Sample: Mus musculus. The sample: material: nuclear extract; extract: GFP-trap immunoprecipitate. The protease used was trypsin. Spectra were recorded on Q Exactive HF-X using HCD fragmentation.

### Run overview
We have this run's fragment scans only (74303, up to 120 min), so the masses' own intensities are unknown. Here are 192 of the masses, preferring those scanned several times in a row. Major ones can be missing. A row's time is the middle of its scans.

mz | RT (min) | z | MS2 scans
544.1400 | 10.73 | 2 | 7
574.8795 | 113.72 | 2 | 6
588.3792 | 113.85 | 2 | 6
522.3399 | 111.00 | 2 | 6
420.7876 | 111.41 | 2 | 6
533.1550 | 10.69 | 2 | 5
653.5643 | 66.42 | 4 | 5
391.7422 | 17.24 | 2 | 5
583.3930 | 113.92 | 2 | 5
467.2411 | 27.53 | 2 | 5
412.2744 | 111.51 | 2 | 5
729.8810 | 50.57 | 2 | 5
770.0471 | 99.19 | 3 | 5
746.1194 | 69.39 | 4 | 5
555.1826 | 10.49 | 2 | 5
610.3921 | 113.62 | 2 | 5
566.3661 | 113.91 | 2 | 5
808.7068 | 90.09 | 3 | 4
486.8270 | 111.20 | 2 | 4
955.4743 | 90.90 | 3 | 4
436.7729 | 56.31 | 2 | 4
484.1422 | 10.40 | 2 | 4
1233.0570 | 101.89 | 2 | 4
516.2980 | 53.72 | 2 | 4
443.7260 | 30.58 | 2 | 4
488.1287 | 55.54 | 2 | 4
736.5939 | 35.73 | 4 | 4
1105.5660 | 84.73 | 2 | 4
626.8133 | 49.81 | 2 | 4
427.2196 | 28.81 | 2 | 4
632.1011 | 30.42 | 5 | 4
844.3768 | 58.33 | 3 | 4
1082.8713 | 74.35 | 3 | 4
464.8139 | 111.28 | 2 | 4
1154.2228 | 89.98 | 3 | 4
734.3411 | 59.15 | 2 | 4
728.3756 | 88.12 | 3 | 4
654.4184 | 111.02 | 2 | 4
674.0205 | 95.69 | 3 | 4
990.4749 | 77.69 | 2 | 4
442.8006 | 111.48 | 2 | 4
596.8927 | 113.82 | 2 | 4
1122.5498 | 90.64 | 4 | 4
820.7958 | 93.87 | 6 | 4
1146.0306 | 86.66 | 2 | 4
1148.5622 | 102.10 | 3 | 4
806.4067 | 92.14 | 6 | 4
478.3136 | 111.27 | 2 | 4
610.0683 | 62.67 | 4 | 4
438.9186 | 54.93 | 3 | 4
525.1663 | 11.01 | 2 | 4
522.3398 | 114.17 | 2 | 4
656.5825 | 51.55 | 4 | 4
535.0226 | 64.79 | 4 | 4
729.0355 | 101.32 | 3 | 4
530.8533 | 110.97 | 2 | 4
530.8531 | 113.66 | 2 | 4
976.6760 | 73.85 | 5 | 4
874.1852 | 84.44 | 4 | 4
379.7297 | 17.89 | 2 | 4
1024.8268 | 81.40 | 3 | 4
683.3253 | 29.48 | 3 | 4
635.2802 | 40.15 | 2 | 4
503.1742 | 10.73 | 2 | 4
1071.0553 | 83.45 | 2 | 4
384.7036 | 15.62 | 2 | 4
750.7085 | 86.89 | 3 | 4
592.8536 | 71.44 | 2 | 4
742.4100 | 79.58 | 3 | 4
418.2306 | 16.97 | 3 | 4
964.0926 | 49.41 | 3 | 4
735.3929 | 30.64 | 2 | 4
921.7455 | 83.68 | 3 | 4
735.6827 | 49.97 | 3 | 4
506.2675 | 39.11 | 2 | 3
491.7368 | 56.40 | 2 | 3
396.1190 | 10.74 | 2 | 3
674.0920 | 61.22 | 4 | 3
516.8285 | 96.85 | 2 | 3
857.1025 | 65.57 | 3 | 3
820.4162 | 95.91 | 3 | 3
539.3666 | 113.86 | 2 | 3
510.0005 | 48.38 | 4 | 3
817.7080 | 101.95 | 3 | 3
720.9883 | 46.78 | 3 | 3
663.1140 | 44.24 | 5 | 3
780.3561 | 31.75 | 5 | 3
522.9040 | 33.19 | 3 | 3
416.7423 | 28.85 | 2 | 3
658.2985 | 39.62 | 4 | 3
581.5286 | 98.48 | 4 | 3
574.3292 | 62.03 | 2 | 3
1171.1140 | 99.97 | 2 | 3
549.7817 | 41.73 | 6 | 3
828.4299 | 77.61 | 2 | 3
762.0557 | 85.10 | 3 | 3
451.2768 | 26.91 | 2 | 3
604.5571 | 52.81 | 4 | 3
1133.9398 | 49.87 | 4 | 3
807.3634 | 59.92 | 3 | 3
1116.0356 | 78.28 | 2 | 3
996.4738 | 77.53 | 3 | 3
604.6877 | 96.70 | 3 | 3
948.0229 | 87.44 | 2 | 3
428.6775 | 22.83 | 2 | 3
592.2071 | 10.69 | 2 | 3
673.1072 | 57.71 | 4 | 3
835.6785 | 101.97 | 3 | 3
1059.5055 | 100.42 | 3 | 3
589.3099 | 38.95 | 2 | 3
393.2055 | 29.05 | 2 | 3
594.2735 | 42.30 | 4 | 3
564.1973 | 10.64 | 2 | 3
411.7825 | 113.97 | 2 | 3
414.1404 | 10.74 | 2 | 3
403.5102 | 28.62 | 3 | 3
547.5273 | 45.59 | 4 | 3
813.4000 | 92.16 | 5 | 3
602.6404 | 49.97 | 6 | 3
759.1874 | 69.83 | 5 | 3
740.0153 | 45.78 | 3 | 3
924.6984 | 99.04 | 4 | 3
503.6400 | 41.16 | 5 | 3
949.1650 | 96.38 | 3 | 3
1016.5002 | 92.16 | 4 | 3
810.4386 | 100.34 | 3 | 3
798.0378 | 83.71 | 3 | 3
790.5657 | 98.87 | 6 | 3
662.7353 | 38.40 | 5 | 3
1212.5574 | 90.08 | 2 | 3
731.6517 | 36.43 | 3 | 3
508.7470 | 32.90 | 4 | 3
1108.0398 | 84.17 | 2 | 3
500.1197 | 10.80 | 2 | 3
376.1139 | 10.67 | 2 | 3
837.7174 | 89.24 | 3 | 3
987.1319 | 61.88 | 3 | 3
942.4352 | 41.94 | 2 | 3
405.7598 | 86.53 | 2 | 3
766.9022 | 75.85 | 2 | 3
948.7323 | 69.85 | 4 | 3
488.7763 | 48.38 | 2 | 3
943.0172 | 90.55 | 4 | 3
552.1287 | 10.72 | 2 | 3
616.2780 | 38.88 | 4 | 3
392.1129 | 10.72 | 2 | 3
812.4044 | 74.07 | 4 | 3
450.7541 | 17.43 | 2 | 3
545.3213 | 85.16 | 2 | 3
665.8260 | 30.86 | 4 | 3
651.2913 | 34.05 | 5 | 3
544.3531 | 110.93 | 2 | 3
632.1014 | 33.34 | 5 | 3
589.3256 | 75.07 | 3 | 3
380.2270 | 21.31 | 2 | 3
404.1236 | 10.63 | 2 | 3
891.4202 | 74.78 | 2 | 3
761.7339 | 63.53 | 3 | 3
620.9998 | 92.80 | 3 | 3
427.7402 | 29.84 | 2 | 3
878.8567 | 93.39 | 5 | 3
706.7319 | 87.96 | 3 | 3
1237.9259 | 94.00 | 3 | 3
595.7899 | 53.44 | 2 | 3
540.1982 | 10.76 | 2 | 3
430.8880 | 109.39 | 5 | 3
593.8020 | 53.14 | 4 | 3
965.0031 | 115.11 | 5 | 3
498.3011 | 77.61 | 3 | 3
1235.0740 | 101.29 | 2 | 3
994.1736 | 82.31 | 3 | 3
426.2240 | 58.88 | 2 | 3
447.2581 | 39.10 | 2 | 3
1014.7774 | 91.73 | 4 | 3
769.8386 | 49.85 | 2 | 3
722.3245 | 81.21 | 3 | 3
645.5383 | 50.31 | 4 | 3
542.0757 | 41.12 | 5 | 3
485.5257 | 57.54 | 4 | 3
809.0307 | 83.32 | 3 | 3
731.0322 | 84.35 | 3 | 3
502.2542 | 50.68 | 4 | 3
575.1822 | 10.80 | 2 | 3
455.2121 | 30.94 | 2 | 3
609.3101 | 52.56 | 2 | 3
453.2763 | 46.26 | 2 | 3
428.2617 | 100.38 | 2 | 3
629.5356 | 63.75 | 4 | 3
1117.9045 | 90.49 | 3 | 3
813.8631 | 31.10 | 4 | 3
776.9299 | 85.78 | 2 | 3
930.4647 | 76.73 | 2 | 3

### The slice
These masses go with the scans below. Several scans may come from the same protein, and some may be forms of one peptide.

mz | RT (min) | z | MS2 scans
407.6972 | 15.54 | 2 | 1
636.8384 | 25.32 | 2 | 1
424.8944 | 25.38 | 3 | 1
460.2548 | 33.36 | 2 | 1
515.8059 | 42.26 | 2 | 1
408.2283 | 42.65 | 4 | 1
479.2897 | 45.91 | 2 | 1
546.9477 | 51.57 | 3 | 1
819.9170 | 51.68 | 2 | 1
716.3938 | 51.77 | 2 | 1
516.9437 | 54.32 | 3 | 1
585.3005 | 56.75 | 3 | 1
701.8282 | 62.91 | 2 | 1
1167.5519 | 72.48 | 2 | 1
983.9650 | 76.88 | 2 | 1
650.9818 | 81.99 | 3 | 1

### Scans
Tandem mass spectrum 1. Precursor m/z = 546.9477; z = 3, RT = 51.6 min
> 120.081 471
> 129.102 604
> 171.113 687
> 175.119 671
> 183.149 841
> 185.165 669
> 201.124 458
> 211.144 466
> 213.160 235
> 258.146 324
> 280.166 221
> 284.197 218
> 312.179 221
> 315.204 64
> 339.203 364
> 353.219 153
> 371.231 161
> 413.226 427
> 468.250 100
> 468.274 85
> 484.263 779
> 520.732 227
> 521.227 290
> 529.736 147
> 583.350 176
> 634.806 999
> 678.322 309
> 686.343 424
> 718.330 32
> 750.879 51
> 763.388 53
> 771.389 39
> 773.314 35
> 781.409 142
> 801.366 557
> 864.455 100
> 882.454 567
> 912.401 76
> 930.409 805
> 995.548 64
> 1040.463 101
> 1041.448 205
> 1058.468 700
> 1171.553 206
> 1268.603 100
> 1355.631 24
Proposed peptide: LGLSPLQEDCVATHR (99%)
Protein: Hexokinase-2 (Hk2, O08528)
Peak assignments: y11^2 = 634.806; int. PL-28 = 183.149; y8 = 930.409; y4 = 484.263; y9 = 1058.468; b2 = 171.113; y1 = 175.119; y7 = 801.366; int. PL = 211.144; int. LS = 201.124; y3 = 413.226; y6 = 686.343; int. PLQ = 339.203; int. GLS = 258.146; y12^2 = 678.322; y9-17^2 = 521.227; y9-18^2 = 520.732; y2 = 312.179; b3 = 284.197; y10 = 1171.553; y9-17 = 1041.448; b4 = 371.231; b4-18 = 353.219; y9^2 = 529.736; y9-18 = 1040.463; y11 = 1268.603; y8-18 = 912.401; y12 = 1355.631

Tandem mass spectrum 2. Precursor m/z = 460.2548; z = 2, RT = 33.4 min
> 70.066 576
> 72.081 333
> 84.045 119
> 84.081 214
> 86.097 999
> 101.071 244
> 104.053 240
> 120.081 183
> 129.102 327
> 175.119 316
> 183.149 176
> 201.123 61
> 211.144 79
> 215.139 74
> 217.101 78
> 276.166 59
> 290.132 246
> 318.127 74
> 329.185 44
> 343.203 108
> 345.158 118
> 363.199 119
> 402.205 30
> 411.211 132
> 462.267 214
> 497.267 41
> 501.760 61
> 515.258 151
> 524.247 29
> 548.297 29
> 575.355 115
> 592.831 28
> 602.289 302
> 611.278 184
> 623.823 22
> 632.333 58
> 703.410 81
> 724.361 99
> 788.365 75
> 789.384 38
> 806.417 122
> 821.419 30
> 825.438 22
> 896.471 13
Proposed peptide: ICQIVSTR (99%)
Protein: Hexokinase-2 (Hk2, O08528)
Peak assignments: L/I immonium = 86.097; V immonium = 72.081; y1 = 175.119; Q immonium = 101.071; y4 = 462.267; y7 = 806.417; y3 = 363.199; Q-17 immonium = 84.045; b3 = 345.158; y5 = 575.355; y6-18^2 = 343.203; y6 = 703.410; b2 = 217.101; y2 = 276.166; y7-17 = 789.384

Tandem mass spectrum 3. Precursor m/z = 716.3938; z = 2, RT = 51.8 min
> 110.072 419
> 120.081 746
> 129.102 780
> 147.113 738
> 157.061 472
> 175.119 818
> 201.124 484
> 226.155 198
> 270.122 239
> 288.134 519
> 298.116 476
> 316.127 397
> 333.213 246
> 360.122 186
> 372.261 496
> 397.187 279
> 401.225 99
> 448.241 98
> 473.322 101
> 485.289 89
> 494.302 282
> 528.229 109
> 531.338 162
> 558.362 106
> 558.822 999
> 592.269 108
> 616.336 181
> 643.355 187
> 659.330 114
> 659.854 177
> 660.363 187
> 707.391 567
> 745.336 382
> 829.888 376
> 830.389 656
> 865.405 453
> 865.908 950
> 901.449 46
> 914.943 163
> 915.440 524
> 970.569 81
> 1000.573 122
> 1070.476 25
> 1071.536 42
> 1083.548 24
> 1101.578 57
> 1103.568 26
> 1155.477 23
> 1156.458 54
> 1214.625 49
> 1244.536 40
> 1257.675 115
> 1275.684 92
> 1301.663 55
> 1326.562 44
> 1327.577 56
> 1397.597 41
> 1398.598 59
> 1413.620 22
Proposed peptide: LSDETLLEISRR (99%)
Protein: Hexokinase-2 (Hk2, O08528)
Peak assignments: y9^2 = 558.822; y1 = 175.119; parent-18^2 = 707.391; b2 = 201.124; y8^2 = 494.302; y5-17 = 643.355; y10^2 = 616.336; y11^2 = 659.854; y4 = 531.338; b11 = 1257.675; b6 = 659.330; b5-18 = 528.229; y3-17 = 401.225; y8-17 = 970.569; b10 = 1101.578; y11-17 = 1301.663; y10-17 = 1214.625; b8 = 901.449; b10-18 = 1083.548

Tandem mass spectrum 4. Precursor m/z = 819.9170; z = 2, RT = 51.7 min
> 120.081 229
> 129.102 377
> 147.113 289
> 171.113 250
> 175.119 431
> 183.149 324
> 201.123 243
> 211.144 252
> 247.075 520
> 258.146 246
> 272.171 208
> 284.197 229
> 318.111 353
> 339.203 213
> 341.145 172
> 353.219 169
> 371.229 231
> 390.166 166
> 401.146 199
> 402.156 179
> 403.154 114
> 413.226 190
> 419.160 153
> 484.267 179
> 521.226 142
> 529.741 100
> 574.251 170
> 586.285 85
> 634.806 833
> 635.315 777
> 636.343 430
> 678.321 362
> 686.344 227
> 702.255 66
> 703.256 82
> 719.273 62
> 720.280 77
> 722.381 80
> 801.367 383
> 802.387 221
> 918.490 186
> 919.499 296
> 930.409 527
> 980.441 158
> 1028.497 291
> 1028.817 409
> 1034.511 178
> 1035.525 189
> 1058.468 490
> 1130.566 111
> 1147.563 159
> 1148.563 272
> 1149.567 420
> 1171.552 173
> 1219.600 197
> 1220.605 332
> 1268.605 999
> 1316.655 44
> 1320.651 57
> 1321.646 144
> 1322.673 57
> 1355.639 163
Same neutral mass as scan 1, at another charge and at about the same time. Recurring here: that scan's y8, y9, y9^2, y10, y11, y11^2, y12 and y12^2.
Proposed peptide: LGLSPLQEDCVATHR (99%)
Protein: Hexokinase-2 (Hk2, O08528)
Peak assignments: y11 = 1268.605; y11^2 = 634.806; y8 = 930.409; y9 = 1058.468; y1 = 175.119; y7 = 801.367; y12^2 = 678.321; int. DCV = 318.111; b2 = 171.113; int. GLS = 258.146; b4 = 371.229; b3 = 284.197; y6 = 686.344; int. PLQ = 339.203; y3 = 413.226; y4 = 484.267; y10 = 1171.552; b4-18 = 353.219; y12 = 1355.639; y9-17^2 = 521.226; y9^2 = 529.741; y10^2 = 586.285

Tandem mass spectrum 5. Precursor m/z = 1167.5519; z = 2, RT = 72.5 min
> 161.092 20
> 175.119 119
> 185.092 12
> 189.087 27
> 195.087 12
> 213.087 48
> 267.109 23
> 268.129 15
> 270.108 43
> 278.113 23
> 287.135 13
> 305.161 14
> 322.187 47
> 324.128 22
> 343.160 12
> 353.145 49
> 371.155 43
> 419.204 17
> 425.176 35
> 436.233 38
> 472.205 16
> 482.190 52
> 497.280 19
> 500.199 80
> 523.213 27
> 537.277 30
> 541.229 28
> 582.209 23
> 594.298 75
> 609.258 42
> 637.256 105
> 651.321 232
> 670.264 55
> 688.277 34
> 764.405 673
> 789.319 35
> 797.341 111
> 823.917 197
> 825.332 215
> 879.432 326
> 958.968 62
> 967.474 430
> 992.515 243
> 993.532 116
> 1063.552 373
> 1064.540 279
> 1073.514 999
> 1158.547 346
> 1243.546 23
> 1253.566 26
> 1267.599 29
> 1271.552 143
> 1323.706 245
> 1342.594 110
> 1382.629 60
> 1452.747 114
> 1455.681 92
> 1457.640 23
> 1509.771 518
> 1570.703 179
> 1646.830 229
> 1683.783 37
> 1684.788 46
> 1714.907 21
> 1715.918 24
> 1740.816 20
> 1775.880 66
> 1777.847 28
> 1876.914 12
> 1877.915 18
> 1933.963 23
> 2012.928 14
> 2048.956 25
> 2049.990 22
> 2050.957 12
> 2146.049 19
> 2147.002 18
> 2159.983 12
Proposed peptide: STPDGTEHGEFLALDLGGTNFR (99%)
Protein: Hexokinase-2 (Hk2, O08528)
Peak assignments: y20^2 = 1073.514; y7 = 764.405; y14 = 1509.771; y18^2 = 967.474; y10 = 1063.552; parent-18^2 = 1158.547; y8 = 879.432; y12 = 1323.706; y9 = 992.515; y6 = 651.321; y15 = 1646.830; b8 = 825.332; y15^2 = 823.917; b15 = 1570.703; b12 = 1271.552; y1 = 175.119; y13 = 1452.747; a8 = 797.341; b13 = 1342.594; int. PDGTEH = 637.256; b14 = 1455.681; int. PDGTE = 500.199; y5 = 594.298; y16 = 1775.880; y18-17^2 = 958.968; b7-18 = 670.264; int. PD = 213.087; y2 = 322.187; b16 iso1 = 1684.788; int. TPDG = 371.155; int. PDG = 270.108; y3 = 436.233; b16 = 1683.783; int. GTEH = 425.176; b7 = 688.277; y4 = 537.277; b6-18 = 541.229; b2 = 189.087; y19 = 2048.956; int. EH = 267.109; int. EHG = 324.128; b17 = 1740.816; a2 = 161.092; y17 iso1 = 1877.915; y3-17 = 419.204; b3-18 = 268.129; y2-17 = 305.161; b20 = 2012.928; b21 = 2159.983; int. HG = 195.087; y17 = 1876.914; int. DLGG = 343.160; int. PD-28 = 185.092

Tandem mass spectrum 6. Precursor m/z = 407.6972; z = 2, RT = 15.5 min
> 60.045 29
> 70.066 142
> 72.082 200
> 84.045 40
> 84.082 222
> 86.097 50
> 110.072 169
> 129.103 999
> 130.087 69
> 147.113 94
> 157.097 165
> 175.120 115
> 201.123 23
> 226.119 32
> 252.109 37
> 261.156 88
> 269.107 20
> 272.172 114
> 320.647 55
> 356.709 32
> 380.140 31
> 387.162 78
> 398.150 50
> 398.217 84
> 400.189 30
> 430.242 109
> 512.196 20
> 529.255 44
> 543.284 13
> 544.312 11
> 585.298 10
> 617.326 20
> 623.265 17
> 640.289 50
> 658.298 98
Proposed peptide: GVEMHNK (99%)
Protein: Hexokinase-2 (Hk2, O08528)
Peak assignments: a2 = 129.103; K-17 immonium = 84.082; V immonium = 72.082; H immonium = 110.072; b2 = 157.097; y5 = 658.298; y1 = 147.113; y2 = 261.156; y3 = 398.217; y1-17 = 130.087; y5-18^2 = 320.647; int. EMH = 398.150; y5-18 = 640.289; y4 = 529.255; E-18 immonium = 84.045; int. HN = 252.109; int. EMH-18 = 380.140; int. MH = 269.107; int. EMHN = 512.196

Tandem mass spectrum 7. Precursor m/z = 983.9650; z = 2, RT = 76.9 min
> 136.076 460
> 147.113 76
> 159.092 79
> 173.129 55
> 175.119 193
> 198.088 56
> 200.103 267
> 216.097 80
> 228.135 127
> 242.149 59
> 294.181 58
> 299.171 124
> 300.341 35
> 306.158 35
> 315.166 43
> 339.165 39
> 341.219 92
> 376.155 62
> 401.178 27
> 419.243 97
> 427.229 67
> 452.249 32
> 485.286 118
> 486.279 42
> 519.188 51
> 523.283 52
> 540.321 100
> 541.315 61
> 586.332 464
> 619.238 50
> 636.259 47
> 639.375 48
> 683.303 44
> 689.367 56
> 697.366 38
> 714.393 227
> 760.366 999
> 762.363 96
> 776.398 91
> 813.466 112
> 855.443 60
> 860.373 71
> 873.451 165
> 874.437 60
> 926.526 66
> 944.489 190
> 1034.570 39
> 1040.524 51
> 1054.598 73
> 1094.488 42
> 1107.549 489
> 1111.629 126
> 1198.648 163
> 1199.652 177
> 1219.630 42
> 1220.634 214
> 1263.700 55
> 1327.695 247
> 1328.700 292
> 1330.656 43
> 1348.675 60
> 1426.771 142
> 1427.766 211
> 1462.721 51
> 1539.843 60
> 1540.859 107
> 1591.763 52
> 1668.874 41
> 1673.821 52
Proposed peptide: VEM[Oxidation]ENQIYAIPEDIMR (99%)
Protein: Hexokinase-2 (Hk2, O08528)
Peak assignments: y6 = 760.366; y9 = 1107.549; Y immonium = 136.076; y10 = 1220.634; y1 = 175.119; y8 = 944.489; y7 = 873.451; y3 = 419.243; b7 = 860.373; b3 = 376.155; y11 = 1348.675; y7-18 = 855.443; y13 = 1591.763; y12 = 1462.721; int. M[Oxidation]ENQ = 519.188; b5 = 619.238; b6-64 = 683.303; b9 = 1094.488; y2 = 306.158

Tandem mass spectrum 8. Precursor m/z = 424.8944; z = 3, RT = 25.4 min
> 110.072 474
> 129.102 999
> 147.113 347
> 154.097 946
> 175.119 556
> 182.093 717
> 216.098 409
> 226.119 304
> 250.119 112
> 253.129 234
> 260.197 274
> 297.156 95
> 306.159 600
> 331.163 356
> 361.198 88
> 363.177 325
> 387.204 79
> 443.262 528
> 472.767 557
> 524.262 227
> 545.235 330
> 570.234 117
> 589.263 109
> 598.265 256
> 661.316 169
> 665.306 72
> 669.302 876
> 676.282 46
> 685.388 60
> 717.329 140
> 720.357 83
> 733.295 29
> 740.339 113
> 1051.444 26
Proposed peptide: GHPAPQELPQAK (90%)
Protein: Hypermethylated in cancer 2 protein (Hic2, Q9JLZ6)
Peak assignments: y1-18 = 129.102; b4^2 = 182.093; y4 = 443.262; H immonium = 110.072; y1 = 147.113; b4 = 363.177; b7 = 717.329; int. APQ = 297.156; y6 = 685.388

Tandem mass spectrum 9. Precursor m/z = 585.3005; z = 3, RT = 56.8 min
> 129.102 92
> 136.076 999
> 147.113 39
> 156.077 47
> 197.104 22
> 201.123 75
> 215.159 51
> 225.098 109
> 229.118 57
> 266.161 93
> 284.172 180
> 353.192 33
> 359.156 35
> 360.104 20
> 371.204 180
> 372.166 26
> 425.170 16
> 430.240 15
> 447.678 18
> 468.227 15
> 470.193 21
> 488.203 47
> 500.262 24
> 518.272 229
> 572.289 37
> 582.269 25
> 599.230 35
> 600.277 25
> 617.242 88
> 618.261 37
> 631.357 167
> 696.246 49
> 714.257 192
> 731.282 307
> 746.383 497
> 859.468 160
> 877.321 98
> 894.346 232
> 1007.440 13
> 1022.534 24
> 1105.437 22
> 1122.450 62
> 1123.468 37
Proposed peptide: none found
Several fragments fit a peptide of similar m/z: KDDEENYLDLFSHK/3 at m/z 584.94, with y1 = 147.113; y2 = 284.172; b3 = 359.156; y3 = 371.204; y4 = 518.272; b5 = 617.242; y5 = 631.357; b6 = 731.282; y6 = 746.383; y7 = 859.468; b7 = 894.346; y8 = 1022.534

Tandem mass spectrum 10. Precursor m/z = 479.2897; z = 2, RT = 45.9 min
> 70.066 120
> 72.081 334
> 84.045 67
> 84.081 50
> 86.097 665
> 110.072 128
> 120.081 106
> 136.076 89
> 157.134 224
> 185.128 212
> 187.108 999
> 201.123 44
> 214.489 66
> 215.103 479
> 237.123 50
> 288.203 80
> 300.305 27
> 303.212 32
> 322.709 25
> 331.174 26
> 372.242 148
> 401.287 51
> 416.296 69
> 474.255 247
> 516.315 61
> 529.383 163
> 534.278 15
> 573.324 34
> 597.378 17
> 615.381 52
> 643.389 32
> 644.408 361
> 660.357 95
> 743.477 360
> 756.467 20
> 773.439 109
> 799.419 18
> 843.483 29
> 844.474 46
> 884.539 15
Proposed peptide: DVVDLIRK (99%)
Protein: Hexokinase-2 (Hk2, O08528)
Peak assignments: a2 = 187.108; L/I immonium = 86.097; b2 = 215.103; y5 = 644.408; y6 = 743.477; V immonium = 72.081; y4 = 529.383; y6^2 = 372.242; y3 = 416.296; K-17 immonium = 84.081; y2 = 303.212; y5^2 = 322.709

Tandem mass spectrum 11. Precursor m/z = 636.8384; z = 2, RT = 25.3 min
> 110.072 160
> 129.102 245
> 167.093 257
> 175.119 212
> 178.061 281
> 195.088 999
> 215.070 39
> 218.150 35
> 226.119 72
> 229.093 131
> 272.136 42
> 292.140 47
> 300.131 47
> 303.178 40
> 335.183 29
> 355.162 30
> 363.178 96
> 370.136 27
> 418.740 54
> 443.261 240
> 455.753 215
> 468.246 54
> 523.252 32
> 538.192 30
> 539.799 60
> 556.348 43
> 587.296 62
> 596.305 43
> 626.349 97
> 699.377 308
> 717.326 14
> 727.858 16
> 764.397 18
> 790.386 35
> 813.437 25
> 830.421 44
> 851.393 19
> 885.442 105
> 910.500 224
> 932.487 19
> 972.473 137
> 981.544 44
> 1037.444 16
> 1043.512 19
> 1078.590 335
The same neutral mass as scan 8, at another charge and at about the same time. The peaks in common include scan 8's b4, b7 and y4.
Proposed peptide: GHPAPQELPQAK (99%)
Protein: Hypermethylated in cancer 2 protein (Hic2, Q9JLZ6)
Peak assignments: b2 = 195.088; y10 = 1078.590; a2 = 167.093; y1-18 = 129.102; y4 = 443.261; y8 = 910.500; y8^2 = 455.753; H immonium = 110.072; b4 = 363.178; int. PQ = 226.119; y10^2 = 539.799; int. PQEL = 468.246; b3 = 292.140; b8 = 830.421; y9 = 981.544; y5 = 556.348; y2 = 218.150; int. PAPQE = 523.252; int. PQE = 355.162; a4 = 335.183; b7 = 717.326

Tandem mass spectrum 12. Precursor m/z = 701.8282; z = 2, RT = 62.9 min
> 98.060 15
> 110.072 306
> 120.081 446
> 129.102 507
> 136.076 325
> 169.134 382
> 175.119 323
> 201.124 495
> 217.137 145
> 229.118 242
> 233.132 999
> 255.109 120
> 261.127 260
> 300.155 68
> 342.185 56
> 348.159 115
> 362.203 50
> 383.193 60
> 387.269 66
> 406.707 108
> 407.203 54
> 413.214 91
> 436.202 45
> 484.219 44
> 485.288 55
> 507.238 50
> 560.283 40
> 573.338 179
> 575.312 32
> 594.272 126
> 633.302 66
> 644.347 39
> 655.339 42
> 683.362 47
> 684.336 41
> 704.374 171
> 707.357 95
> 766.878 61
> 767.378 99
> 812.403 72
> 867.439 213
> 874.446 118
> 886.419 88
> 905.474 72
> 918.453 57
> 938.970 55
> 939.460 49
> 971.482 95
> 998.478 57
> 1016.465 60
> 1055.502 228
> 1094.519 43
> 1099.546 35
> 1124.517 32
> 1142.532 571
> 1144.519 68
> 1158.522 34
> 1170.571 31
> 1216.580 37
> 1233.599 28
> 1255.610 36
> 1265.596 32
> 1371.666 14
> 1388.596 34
Proposed peptide: M[Oxidation]ISGMYMGELVR (99%)
Protein: Hexokinase-2 (Hk2, O08528)
Peak assignments: a2 = 233.132; y10 = 1142.532; int. IS = 201.124; Y immonium = 136.076; y1 = 175.119; b2 = 261.127; y9 = 1055.502; y7 = 867.439; y5 = 573.338; y6 = 704.374; b3 = 348.159; y3 = 387.269; y8 = 998.478; y11 = 1255.610; y10-18 = 1124.517
Another precursor seems to contribute: DLATVAFCDAQSTQEIHEK/3 at m/z 702.66, with b2 = 229.118; b3 = 300.155; y3 = 413.214; y5 = 655.339; y8 = 971.482; y10 = 1170.571

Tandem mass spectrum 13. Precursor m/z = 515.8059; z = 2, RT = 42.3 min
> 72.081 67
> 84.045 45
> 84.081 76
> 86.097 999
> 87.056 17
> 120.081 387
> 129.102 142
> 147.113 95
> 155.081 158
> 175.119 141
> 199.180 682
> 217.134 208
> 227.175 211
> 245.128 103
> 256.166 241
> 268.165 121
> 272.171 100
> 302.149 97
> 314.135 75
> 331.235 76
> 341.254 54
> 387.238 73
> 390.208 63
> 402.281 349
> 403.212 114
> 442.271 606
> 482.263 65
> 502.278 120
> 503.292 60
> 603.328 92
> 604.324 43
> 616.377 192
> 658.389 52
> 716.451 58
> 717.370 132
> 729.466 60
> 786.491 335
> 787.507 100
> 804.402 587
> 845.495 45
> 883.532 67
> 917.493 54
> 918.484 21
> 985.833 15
Proposed peptide: FPGLVDVRK (99%)
Protein: Hypermethylated in cancer 2 protein (Hic2, Q9JLZ6)
Peak assignments: L/I immonium = 86.097; y8^2 = 442.271; F immonium = 120.081; y3 = 402.281; a2 = 217.134; y5 = 616.377; int. PG = 155.081; y1-18 = 129.102; int. PGL = 268.165; b2 = 245.128; b3 = 302.149; y1 = 147.113; K-17 immonium = 84.081; V immonium = 72.081; y8 = 883.532; int. PGLVD = 482.263; y6 = 729.466

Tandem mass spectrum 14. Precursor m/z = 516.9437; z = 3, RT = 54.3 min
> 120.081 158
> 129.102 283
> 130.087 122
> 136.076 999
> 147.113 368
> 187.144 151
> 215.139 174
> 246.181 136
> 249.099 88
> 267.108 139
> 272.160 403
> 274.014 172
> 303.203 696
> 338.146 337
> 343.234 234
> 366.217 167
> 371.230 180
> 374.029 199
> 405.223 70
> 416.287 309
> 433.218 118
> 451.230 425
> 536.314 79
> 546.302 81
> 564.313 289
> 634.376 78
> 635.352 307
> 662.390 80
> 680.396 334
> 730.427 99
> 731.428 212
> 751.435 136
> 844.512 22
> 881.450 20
Proposed peptide: no reliable match

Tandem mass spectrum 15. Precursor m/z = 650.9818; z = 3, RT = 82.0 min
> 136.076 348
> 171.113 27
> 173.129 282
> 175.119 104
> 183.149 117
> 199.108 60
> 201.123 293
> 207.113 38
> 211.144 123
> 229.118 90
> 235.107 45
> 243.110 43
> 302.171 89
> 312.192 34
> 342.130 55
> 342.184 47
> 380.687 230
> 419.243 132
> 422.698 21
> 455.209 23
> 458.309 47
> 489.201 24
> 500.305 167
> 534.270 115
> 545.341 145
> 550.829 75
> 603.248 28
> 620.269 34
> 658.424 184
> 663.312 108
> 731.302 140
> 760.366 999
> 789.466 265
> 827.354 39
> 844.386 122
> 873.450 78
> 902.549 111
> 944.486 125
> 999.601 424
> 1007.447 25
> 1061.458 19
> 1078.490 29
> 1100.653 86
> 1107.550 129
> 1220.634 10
Against scan 7, the neutral mass is about 15.99 Da lighter. Recurring here: scan 7's y1, y3, y6, y7, y8, y9 and y10. Shifted by that mass: scan 7's b5 to 603.248, b7 to 844.386, b9 to 1078.490.
Proposed peptide: VEMENQIYAIPEDIMR (99%)
Protein: Hexokinase-2 (Hk2, O08528)
Peak assignments: y6 = 760.366; Y immonium = 136.076; a2 = 201.123; y6^2 = 380.687; b6 = 731.302; y3 = 419.243; y9 = 1107.550; y8 = 944.486; int. IP = 211.144; b7 = 844.386; int. IP-28 = 183.149; y4 = 534.270; y5 = 663.312; y1 = 175.119; b2 = 229.118; y7 = 873.450; int. PED = 342.130; int. YA = 235.107; int. NQ = 243.110; b7-17 = 827.354; int. YA-28 = 207.113; b9 = 1078.490; b5 = 603.248; b8 = 1007.447; b4 = 489.201; b9-17 = 1061.458; y10 = 1220.634
Another precursor seems to contribute: SITPLMLSGIIR/2 at m/z 650.89, with b3 = 302.171; y4 = 458.309; y5 = 545.341; y6 = 658.424; y7 = 789.466; y8 = 902.549; y9 = 999.601; y10 = 1100.653

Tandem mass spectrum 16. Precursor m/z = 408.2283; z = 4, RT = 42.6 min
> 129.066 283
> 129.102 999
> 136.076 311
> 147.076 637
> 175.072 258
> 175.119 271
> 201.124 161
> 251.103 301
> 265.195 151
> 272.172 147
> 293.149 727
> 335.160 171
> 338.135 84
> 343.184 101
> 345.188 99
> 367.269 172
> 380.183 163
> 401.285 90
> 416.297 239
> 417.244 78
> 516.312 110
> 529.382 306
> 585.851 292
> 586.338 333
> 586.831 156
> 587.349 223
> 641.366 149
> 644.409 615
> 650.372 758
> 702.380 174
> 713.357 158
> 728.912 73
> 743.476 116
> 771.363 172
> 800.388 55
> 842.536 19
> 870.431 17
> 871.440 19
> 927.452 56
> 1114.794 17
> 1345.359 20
Against scan 10, the neutral mass is about 672.32 Da heavier. Recurring here: that scan's y3, y4, y5 and y6.
Proposed peptide: SSGVEGRDVVDLIRK (99%)
Protein: Hexokinase-2 (Hk2, O08528)
Peak assignments: y1-18 = 129.102; y11^2 = 650.372; a2 = 147.076; y5 = 644.409; y4 = 529.382; y10^2 = 585.851; b2 = 175.072; y3 = 416.297; y4^2 = 265.195; y11-18^2 = 641.366; y6 = 743.476

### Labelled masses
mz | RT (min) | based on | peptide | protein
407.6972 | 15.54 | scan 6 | GVEMHNK | Hk2
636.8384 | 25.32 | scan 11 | GHPAPQELPQAK | Hic2
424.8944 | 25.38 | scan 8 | GHPAPQELPQAK | Hic2
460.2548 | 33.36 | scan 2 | ICQIVSTR | Hk2
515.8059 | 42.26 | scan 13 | FPGLVDVRK | Hic2
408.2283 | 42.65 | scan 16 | SSGVEGRDVVDLIRK | Hk2
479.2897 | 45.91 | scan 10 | DVVDLIRK | Hk2
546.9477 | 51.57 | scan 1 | LGLSPLQEDCVATHR | Hk2
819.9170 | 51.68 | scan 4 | LGLSPLQEDCVATHR | Hk2
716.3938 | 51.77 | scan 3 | LSDETLLEISRR | Hk2
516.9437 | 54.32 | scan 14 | unknown | -
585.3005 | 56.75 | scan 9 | unknown | -
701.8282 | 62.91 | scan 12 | M[Oxidation]ISGMYMGELVR | Hk2
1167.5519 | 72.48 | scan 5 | STPDGTEHGEFLALDLGGTNFR | Hk2
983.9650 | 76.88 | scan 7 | VEM[Oxidation]ENQIYAIPEDIMR | Hk2
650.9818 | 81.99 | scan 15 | VEMENQIYAIPEDIMR | Hk2

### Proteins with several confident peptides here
- Scans 1, 2, 3, 4, 5, 6, 7, 10, 12, 15 and 16: 9 peptides of Hexokinase-2 (Hk2, O08528). These scans cover residues 31-42, 70-91, 105-120, 177-191, 296-307, 359-381 and 552-558 of its 917 residues.
- Scans 8, 11 and 13: 2 peptides of Hypermethylated in cancer 2 protein (Hic2, Q9JLZ6). These scans cover residues 175-195 of its 619 residues.